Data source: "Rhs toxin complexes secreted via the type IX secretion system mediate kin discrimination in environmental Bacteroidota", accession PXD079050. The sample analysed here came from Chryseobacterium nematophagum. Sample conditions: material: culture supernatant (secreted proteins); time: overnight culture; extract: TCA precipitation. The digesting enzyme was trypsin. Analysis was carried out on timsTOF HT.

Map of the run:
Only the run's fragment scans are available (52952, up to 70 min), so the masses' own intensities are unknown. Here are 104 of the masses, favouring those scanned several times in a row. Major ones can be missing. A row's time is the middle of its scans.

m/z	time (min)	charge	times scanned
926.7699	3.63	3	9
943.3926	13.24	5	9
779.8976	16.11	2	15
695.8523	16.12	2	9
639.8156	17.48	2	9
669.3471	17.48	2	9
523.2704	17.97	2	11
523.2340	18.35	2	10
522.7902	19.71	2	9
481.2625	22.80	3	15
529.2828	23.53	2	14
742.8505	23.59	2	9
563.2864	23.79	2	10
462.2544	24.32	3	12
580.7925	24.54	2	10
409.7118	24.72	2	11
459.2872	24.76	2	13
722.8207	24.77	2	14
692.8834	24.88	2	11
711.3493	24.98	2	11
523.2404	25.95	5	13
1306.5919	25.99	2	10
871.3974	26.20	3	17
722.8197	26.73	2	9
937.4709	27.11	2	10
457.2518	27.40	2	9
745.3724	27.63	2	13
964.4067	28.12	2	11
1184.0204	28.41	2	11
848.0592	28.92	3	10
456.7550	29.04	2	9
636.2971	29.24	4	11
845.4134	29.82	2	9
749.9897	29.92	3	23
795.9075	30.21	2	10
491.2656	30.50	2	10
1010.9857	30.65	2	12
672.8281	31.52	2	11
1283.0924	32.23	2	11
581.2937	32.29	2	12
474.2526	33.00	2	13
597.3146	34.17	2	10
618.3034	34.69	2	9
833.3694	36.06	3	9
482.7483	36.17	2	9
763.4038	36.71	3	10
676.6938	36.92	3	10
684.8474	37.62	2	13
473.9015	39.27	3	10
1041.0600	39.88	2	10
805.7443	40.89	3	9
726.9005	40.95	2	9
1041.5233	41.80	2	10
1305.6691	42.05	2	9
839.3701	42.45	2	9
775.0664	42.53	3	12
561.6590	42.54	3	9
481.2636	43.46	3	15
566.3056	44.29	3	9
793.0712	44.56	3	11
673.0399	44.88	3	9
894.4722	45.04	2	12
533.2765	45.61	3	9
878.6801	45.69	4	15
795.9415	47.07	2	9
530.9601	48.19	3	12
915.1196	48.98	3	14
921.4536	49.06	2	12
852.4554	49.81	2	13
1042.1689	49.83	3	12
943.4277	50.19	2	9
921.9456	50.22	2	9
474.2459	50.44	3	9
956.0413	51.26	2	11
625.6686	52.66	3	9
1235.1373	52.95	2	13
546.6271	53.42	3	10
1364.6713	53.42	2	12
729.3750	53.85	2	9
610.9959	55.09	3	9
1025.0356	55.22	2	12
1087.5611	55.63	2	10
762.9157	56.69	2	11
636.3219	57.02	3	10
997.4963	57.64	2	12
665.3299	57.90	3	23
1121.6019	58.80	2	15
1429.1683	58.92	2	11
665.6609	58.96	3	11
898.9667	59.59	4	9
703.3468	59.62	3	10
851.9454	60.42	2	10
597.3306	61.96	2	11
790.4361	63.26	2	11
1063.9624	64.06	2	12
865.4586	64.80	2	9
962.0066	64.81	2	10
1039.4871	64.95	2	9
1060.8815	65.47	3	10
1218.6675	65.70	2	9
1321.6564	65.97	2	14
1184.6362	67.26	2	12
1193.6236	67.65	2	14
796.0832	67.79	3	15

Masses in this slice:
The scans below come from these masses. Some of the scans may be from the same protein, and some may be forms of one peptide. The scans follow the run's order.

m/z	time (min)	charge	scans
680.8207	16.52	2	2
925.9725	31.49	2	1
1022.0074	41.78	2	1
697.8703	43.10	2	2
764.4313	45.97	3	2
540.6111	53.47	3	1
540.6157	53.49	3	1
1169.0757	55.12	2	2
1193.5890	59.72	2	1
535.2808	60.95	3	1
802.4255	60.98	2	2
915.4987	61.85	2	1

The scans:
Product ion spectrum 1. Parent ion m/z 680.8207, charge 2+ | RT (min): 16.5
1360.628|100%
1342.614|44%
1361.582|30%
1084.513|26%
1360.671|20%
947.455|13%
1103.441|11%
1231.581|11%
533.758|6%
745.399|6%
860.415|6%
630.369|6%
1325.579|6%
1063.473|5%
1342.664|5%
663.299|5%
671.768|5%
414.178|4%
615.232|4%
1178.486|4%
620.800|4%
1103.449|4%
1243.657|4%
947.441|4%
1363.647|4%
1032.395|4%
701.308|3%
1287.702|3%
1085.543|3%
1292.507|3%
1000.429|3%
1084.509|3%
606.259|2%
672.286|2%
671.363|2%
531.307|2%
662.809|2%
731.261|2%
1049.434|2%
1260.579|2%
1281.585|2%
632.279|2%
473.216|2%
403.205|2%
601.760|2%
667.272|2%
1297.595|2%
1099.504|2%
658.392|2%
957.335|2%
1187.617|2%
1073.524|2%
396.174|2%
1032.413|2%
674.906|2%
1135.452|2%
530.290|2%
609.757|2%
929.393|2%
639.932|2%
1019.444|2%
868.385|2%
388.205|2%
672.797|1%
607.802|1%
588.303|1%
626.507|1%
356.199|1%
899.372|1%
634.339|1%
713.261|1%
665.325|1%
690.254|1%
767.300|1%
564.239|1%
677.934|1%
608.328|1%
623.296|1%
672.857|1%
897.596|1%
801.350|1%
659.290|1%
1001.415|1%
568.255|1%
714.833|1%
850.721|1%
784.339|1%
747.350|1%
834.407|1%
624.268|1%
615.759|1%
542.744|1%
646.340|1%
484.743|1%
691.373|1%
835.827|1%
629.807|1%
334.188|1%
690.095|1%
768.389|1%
Proposed peptides:
  EFHSDDVKNNR 0.99
From: 3-hydroxyacyl-CoA dehydrogenase/enoyl-CoA hydratase family protein (D1632_10440, A0A3M7LD80)
Interpreted peaks:
  403.205 y3
  414.178 b3
  533.758 y9-H2O 2+
  630.369 y5
  731.261 b6
  745.399 y6
  860.415 y7
  947.455 y8
  1084.513 y9
  1231.581 y10
  1360.628 p

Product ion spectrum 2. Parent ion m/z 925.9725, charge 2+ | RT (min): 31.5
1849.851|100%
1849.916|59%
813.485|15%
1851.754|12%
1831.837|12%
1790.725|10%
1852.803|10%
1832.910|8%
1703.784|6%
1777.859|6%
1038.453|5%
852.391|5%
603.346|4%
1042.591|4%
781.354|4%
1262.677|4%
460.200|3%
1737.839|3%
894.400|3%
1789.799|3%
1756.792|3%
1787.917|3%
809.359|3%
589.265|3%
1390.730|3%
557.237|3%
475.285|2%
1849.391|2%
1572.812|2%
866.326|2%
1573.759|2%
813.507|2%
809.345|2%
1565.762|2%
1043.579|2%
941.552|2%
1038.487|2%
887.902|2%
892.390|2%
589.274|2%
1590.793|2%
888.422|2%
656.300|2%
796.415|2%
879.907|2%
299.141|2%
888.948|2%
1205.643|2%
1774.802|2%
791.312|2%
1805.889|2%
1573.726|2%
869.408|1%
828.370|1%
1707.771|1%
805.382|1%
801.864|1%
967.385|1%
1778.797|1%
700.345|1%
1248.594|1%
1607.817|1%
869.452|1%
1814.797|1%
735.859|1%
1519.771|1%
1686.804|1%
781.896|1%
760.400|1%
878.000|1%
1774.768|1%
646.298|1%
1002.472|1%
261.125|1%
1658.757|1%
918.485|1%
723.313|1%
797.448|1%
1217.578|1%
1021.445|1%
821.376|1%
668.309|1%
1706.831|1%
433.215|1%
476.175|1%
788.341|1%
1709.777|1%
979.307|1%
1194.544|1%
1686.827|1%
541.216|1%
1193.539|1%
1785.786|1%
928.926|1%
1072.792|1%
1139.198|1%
Proposed peptides:
  LM[+15.9949]AEQGYTQPIQQTVK 0.99
From: 3-hydroxyacyl-CoA dehydrogenase/enoyl-CoA hydratase family protein (D1632_10440, A0A3M7LD80)
Interpreted peaks:
  261.125 b2
  475.285 y4
  589.265 b5
  603.346 y5
  646.298 b6
  760.400 y13 2+
  781.354 a7
  809.345 b7
  813.485 y7
  892.390 b8-H2O
  941.552 y8
  1021.445 b9-NH3
  1038.453 b9
  1042.591 y9
  1205.643 y10
  1248.594 b11
  1262.677 y11
  1390.730 y12
  1519.771 y13
  1572.812 y14-H2O
  1573.759 y14-NH3
  1590.793 y14
  1686.827 b15-H2O
  1737.839 y15

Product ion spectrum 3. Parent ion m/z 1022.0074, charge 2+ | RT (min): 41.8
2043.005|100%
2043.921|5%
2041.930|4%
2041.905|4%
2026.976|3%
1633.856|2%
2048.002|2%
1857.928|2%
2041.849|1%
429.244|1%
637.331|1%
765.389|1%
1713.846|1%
Proposed peptides:
  SEIHGLNLDTLEYEPQGK 0.60
  something else 0.40
From: 3-hydroxyacyl-CoA dehydrogenase/enoyl-CoA hydratase family protein (D1632_10440, A0A3M7LD80), if the peptide is right
Interpreted peaks:
  429.244 y4
  637.331 b6
  1713.846 y15
  2043.005 p

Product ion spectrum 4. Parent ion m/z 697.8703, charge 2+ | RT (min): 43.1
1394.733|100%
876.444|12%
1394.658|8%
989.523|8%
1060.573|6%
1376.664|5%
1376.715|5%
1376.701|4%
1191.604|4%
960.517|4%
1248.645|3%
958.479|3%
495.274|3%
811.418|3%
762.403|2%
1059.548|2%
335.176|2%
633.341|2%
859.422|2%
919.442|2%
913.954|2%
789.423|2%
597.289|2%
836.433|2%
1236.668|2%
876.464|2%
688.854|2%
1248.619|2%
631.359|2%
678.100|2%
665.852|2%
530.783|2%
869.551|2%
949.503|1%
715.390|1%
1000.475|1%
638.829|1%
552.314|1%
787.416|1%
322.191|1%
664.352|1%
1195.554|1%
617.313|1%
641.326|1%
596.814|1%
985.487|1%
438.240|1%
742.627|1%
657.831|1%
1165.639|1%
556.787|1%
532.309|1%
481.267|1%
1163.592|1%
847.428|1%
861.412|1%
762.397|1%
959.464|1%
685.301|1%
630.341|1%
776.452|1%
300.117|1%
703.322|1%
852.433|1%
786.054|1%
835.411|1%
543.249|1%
Proposed peptides:
  LRDVFMNIAMGK 0.99
From: 3-hydroxyacyl-CoA dehydrogenase/enoyl-CoA hydratase family protein (D1632_10440, A0A3M7LD80)
Interpreted peaks:
  335.176 y3
  495.274 b8 2+
  530.783 b9 2+
  631.359 b5
  633.341 y6
  641.326 y11 2+
  762.397 b6
  859.422 b7-NH3
  876.444 b7
  989.523 b8
  1060.573 b9
  1191.604 b10
  1248.619 b11
  1394.733 p

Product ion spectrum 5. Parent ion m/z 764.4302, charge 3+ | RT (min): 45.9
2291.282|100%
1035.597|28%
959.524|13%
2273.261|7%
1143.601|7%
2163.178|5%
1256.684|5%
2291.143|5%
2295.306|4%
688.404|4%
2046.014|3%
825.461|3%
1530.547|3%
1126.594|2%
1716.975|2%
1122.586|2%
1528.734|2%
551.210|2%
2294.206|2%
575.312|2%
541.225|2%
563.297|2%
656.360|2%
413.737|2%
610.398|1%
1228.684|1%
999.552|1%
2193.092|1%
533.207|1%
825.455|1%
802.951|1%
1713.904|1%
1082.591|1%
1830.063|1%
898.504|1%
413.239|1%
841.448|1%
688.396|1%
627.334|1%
Proposed peptides:
  KPGTLISSNTSGIPIHLLTEGR 0.90
From: 3-hydroxyacyl-CoA dehydrogenase/enoyl-CoA hydratase family protein (D1632_10440, A0A3M7LD80)
Interpreted peaks:
  413.239 y7 2+
  563.297 b12-H2O 2+
  575.312 y5
  610.398 b6
  688.396 y6
  825.455 y7
  841.448 y16 2+
  898.504 b9
  999.552 b10
  1035.597 y9
  1126.594 b12-NH3
  1143.601 b12
  1228.684 a13
  1256.684 b13
  1716.975 b17
  1830.063 b18
  2163.178 y21
  2291.282 p

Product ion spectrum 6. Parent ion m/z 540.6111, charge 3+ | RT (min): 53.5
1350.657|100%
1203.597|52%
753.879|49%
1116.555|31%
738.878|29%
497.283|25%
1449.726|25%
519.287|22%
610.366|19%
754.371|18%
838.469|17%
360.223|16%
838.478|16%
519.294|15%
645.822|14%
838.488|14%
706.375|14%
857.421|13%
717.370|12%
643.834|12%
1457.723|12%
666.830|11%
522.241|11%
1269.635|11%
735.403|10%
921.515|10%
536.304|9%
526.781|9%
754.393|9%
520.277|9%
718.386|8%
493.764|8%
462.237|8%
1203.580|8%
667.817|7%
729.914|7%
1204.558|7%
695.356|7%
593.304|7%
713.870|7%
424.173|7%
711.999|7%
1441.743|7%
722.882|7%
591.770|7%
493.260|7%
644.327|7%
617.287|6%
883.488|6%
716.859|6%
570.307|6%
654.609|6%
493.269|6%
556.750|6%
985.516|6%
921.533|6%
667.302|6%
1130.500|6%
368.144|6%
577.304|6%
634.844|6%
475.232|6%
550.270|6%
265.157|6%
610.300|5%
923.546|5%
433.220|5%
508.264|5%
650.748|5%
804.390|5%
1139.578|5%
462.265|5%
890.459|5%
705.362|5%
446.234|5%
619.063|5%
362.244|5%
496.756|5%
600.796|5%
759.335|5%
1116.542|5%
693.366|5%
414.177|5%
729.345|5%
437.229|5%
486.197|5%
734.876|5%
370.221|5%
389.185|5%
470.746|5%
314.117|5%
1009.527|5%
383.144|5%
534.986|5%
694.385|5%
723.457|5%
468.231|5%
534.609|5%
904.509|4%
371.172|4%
Proposed peptides:
  IGVFSMM[+15.9949]DLLHNVK 0.90
From: 3-hydroxyacyl-CoA dehydrogenase/enoyl-CoA hydratase family protein (D1632_10440, A0A3M7LD80)
Interpreted peaks:
  360.223 y3
  493.260 y8 2+
  497.283 y4
  534.609 p-H2O 3+
  550.270 y9-NH3 2+
  610.366 y5
  666.830 y11-H2O 2+
  716.859 y12-NH3 2+
  723.457 y6
  753.879 y13 2+
  838.478 y7
  921.515 y8-CH4SO
  985.516 y8
  1116.555 y9
  1203.580 y10
  1350.657 y11
  1449.726 y12

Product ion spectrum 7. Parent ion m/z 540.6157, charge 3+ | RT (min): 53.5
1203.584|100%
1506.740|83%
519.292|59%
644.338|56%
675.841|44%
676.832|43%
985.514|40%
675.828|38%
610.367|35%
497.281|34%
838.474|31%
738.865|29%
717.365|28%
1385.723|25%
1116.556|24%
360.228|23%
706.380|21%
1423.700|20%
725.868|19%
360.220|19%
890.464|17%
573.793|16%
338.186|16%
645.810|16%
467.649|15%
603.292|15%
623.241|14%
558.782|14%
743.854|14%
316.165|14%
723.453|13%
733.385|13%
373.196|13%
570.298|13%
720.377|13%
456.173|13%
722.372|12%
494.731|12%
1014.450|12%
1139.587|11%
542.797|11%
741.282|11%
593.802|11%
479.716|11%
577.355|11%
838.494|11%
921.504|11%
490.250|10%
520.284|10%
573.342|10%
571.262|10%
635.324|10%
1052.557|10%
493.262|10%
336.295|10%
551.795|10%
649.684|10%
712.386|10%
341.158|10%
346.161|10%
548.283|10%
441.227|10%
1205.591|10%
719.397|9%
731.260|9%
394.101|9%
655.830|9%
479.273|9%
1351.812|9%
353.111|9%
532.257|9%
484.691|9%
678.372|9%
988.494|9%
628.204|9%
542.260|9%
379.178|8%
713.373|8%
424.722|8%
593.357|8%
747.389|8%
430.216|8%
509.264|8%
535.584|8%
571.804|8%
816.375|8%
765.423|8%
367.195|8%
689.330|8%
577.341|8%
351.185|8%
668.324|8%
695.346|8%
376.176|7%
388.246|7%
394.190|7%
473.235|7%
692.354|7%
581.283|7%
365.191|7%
Same precursor as scan 6 and at about the same time. Shared peaks include scan 6's y4, y5, y6, y7, y8, y8 2+, y9 and y10.
Proposed peptides:
  IGVFSMM[+15.9949]DLLHNVK 0.99
From: 3-hydroxyacyl-CoA dehydrogenase/enoyl-CoA hydratase family protein (D1632_10440, A0A3M7LD80)
Interpreted peaks:
  360.228 y3
  365.191 int LHN
  479.273 y4-H2O
  493.262 y8 2+
  497.281 y4
  558.782 y9 2+
  610.367 y5
  635.324 b6
  675.828 y11 2+
  723.453 y6
  838.474 y7
  985.514 y8
  1052.557 y9-CH4SO
  1116.556 y9
  1139.587 y10-CH4SO
  1203.584 y10
  1385.723 y12-CH4SO
  1506.740 y13

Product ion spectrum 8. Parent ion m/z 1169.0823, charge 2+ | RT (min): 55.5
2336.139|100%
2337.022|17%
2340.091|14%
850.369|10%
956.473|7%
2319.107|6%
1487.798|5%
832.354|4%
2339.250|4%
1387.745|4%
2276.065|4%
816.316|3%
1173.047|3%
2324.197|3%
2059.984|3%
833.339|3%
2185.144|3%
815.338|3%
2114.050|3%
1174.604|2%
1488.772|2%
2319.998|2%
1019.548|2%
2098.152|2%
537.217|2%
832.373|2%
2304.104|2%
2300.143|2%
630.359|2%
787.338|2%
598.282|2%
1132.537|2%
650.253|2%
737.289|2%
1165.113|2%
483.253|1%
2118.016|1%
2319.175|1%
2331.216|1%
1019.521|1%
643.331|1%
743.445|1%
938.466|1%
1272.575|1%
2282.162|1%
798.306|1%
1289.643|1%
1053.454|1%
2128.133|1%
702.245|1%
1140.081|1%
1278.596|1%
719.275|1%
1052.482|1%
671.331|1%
Proposed peptides:
  NSGNYNSIPGQDSFIILDNIR 0.90
From: 3-hydroxyacyl-CoA dehydrogenase/enoyl-CoA hydratase family protein (D1632_10440, A0A3M7LD80)
Interpreted peaks:
  630.359 y5
  650.253 b6
  719.275 b7-H2O
  737.289 b7
  743.445 y6
  832.354 b8-H2O
  833.339 b8-NH3
  850.369 b8
  1487.798 y13

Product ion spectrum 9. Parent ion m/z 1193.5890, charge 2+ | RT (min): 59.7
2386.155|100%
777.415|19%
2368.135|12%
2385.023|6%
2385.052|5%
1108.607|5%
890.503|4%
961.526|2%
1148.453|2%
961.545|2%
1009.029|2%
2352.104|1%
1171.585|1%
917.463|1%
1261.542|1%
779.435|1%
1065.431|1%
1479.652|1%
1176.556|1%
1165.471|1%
Proposed peptides:
  QSGAETNDFNTIFALPEYIQK 0.90
From: 3-hydroxyacyl-CoA dehydrogenase/enoyl-CoA hydratase family protein (D1632_10440, A0A3M7LD80)
Interpreted peaks:
  777.415 y6
  890.503 y7
  961.526 y8
  1108.607 y9
  1148.453 b11-NH3
  1165.471 b11
  1261.542 b12-NH3
  1479.652 b14-NH3
  2386.155 p

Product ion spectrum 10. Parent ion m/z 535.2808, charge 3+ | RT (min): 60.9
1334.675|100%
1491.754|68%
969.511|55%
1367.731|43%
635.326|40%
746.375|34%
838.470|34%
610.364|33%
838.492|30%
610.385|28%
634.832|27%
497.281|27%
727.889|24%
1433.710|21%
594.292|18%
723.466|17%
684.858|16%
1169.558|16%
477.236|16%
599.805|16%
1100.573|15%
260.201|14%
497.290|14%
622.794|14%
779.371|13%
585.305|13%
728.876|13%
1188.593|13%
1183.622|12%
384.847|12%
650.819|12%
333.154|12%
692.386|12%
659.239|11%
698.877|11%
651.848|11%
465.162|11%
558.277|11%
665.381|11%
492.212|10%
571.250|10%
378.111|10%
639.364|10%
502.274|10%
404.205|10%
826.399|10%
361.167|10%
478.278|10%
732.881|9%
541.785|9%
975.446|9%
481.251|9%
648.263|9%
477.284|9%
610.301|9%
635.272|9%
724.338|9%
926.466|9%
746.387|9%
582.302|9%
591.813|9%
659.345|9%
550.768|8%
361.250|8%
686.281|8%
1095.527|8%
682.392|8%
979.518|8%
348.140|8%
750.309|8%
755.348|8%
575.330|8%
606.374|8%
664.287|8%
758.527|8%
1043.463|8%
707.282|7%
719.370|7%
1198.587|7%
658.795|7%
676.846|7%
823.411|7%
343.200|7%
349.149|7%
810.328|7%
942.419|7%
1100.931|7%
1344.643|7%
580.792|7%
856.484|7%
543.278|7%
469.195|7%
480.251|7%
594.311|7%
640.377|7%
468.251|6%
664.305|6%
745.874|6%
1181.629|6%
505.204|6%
Against scan 6, the neutral mass is about 15.99 Da lighter. Shared peaks include scan 6's y4, y5 and y7. Moved by the same mass, divided by the ion's charge: scan 6's y8 to 969.511, y9 to 1100.573, y11 to 1334.675, y12 to 1433.710, y13 2+ to 745.874.
Proposed peptides:
  IGVFSMMDLLHNVK 0.99
From: 3-hydroxyacyl-CoA dehydrogenase/enoyl-CoA hydratase family protein (D1632_10440, A0A3M7LD80)
Interpreted peaks:
  343.200 y3-NH3
  378.111 int MMD
  478.278 int LLHN
  480.251 y4-NH3
  497.281 y4
  541.785 y9-H2O 2+
  585.305 y10-H2O 2+
  594.292 y10 2+
  610.364 y5
  635.326 b6
  745.874 y13 2+
  838.470 y7
  969.511 y8
  1100.573 y9
  1169.558 y10-H2O
  1334.675 y11
  1433.710 y12

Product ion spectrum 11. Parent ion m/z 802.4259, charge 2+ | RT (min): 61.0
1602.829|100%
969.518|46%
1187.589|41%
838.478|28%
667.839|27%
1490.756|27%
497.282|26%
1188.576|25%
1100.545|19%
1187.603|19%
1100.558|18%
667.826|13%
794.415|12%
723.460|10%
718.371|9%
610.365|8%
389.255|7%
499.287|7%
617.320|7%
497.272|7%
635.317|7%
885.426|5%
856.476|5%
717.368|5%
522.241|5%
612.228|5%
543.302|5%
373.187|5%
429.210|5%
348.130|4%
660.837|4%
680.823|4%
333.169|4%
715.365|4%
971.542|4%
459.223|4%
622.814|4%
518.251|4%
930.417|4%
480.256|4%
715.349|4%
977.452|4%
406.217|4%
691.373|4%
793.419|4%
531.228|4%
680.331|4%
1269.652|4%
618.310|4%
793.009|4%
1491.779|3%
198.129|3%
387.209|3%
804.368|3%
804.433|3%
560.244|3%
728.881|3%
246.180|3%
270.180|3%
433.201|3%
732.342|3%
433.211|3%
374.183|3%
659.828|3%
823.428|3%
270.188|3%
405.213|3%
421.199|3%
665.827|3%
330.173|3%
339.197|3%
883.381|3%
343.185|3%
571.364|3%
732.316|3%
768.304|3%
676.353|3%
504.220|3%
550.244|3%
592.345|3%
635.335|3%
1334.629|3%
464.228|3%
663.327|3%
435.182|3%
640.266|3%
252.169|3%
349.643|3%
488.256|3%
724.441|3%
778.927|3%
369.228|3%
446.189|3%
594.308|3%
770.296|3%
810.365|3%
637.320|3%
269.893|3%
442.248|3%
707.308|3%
Same neutral mass as scan 10, at another charge and at about the same time. Shared peaks include scan 10's b6, y4, y5, y7, y8 and y9.
Proposed peptides:
  IGVFSMMDLLHNVK 0.99
From: 3-hydroxyacyl-CoA dehydrogenase/enoyl-CoA hydratase family protein (D1632_10440, A0A3M7LD80)
Interpreted peaks:
  246.180 y2
  252.169 b3-H2O
  270.180 b3
  480.256 y4-NH3
  497.282 y4
  594.308 y10 2+
  610.365 y5
  617.320 b6-H2O
  622.814 b11 2+
  635.317 b6
  667.839 y11 2+
  717.368 y12 2+
  723.460 y6
  793.419 p-H2O 2+
  838.478 y7
  969.518 y8
  1100.558 y9
  1187.589 y10
  1490.756 y13

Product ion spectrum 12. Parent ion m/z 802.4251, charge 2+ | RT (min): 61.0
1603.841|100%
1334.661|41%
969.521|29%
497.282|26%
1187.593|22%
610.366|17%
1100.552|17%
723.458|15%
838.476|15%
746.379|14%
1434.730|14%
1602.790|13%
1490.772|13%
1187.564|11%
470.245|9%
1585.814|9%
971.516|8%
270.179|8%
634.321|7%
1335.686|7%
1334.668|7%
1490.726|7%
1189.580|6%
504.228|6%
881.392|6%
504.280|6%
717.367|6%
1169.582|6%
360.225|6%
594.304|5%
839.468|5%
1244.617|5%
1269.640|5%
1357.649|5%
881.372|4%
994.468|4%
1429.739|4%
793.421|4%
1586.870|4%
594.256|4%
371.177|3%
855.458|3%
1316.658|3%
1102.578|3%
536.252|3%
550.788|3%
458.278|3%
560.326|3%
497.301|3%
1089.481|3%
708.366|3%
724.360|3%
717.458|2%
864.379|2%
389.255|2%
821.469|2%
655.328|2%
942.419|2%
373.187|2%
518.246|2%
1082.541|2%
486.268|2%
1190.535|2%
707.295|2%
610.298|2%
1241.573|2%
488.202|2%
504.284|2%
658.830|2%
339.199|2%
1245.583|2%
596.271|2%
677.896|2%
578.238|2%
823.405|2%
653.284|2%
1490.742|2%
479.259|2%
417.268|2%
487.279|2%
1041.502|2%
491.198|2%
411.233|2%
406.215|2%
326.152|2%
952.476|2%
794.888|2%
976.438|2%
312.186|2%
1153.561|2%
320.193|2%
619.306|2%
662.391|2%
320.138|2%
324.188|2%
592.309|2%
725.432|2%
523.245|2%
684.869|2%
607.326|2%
Same precursor as scan 11 and at about the same time. Recurring here: scan 11's y6, y7, y8, y9, y10, y10 2+, y12 2+ and y13.
Proposed peptides:
  IGVFSMMDLLHNVK 0.99
From: 3-hydroxyacyl-CoA dehydrogenase/enoyl-CoA hydratase family protein (D1632_10440, A0A3M7LD80)
Interpreted peaks:
  270.179 b3
  360.225 y3
  411.233 y7-NH3 2+
  479.259 int DLLH
  486.268 b5-H2O
  491.198 int MMDL
  497.282 y4
  504.280 b5
  550.788 y9 2+
  594.304 y10 2+
  610.366 y5
  658.830 y11-H2O 2+
  708.366 y12-H2O 2+
  717.367 y12 2+
  723.458 y6
  793.421 p-H2O 2+
  838.476 y7
  881.392 b8
  952.476 y8-NH3
  969.521 y8
  994.468 b9
  1082.541 y9-H2O
  1100.552 y9
  1169.582 y10-H2O
  1187.593 y10
  1244.617 b11
  1316.658 y11-H2O
  1334.661 y11
  1490.742 y13
  1603.841 p

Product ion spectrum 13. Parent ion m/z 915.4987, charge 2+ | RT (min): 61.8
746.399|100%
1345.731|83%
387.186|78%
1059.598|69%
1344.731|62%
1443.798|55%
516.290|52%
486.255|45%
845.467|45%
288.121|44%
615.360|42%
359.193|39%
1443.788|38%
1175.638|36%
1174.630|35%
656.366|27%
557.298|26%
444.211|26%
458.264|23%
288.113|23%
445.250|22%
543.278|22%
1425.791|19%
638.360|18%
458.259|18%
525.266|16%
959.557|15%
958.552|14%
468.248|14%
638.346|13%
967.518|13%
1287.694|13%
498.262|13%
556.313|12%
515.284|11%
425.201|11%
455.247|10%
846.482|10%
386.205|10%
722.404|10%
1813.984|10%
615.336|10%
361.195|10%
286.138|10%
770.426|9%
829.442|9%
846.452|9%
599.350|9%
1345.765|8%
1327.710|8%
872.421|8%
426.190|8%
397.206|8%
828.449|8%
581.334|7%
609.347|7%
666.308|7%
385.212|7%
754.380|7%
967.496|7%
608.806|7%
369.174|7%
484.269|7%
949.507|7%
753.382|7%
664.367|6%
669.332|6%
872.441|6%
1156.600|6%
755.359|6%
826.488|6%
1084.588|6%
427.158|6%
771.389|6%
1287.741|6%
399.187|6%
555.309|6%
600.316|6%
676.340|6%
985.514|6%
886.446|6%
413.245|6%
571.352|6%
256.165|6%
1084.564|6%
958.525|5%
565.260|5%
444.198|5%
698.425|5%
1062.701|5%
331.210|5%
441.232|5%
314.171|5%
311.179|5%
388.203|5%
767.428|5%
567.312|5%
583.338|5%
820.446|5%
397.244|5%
Proposed peptides:
  TADVVGLDTLVMVANGVR 0.99
From: 3-hydroxyacyl-CoA dehydrogenase/enoyl-CoA hydratase family protein (D1632_10440, A0A3M7LD80)
Interpreted peaks:
  256.165 int VVG
  286.138 int ADV
  288.121 b3
  314.171 int DVV
  331.210 y3
  359.193 a4
  369.174 b4-H2O
  387.186 b4
  445.250 y4
  458.259 a5
  468.248 b5-H2O
  486.255 b5
  515.284 a6
  516.290 y5
  525.266 b6-H2O
  543.278 b6
  615.360 y6
  638.346 b7-H2O
  656.366 b7
  664.367 y13-NH3 2+
  722.404 y14 2+
  746.399 y7
  753.382 b8-H2O
  771.389 b8
  820.446 y16-H2O 2+
  828.449 y8-NH3
  829.442 y16 2+
  845.467 y8
  872.441 b9
  958.552 y9
  959.557 y9 13C
  967.518 b10-H2O
  985.514 b10
  1059.598 y10
  1084.588 b11
  1156.600 y11-H2O
  1174.630 y11
  1175.638 y11 13C
  1287.694 y12
  1327.710 y13-NH3
  1344.731 y13
  1345.731 y13 13C
  1425.791 y14-H2O
  1443.798 y14

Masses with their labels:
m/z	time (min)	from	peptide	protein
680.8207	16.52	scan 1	EFHSDDVKNNR	3-hydroxyacyl-CoA dehydrogenase/enoyl-CoA hydratase family protein (A0A3M7LD80)
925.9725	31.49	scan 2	LM[+15.9949]AEQGYTQPIQQTVK	3-hydroxyacyl-CoA dehydrogenase/enoyl-CoA hydratase family protein (A0A3M7LD80)
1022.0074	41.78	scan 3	SEIHGLNLDTLEYEPQGK (uncertain)	3-hydroxyacyl-CoA dehydrogenase/enoyl-CoA hydratase family protein (A0A3M7LD80), if the peptide is right
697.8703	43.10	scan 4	LRDVFMNIAMGK	3-hydroxyacyl-CoA dehydrogenase/enoyl-CoA hydratase family protein (A0A3M7LD80)
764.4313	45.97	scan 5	KPGTLISSNTSGIPIHLLTEGR	3-hydroxyacyl-CoA dehydrogenase/enoyl-CoA hydratase family protein (A0A3M7LD80)
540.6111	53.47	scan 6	IGVFSMM[+15.9949]DLLHNVK	3-hydroxyacyl-CoA dehydrogenase/enoyl-CoA hydratase family protein (A0A3M7LD80)
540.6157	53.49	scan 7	IGVFSMM[+15.9949]DLLHNVK	3-hydroxyacyl-CoA dehydrogenase/enoyl-CoA hydratase family protein (A0A3M7LD80)
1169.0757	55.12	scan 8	NSGNYNSIPGQDSFIILDNIR	3-hydroxyacyl-CoA dehydrogenase/enoyl-CoA hydratase family protein (A0A3M7LD80)
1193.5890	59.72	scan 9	QSGAETNDFNTIFALPEYIQK	3-hydroxyacyl-CoA dehydrogenase/enoyl-CoA hydratase family protein (A0A3M7LD80)
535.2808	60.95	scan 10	IGVFSMMDLLHNVK	3-hydroxyacyl-CoA dehydrogenase/enoyl-CoA hydratase family protein (A0A3M7LD80)
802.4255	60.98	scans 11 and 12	IGVFSMMDLLHNVK	3-hydroxyacyl-CoA dehydrogenase/enoyl-CoA hydratase family protein (A0A3M7LD80)
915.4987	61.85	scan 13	TADVVGLDTLVMVANGVR	3-hydroxyacyl-CoA dehydrogenase/enoyl-CoA hydratase family protein (A0A3M7LD80)

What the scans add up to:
- Scans 1, 2, 4, 5, 6, 7, 8, 9, 10, 11, 12 and 13: 8 peptides of 3-hydroxyacyl-CoA dehydrogenase/enoyl-CoA hydratase family protein (D1632_10440, A0A3M7LD80). These scans cover residues 127-148, 213-226, 253-291, 458-478, 639-661 and 699-714 of its 801 residues. Scan 3 may belong here too.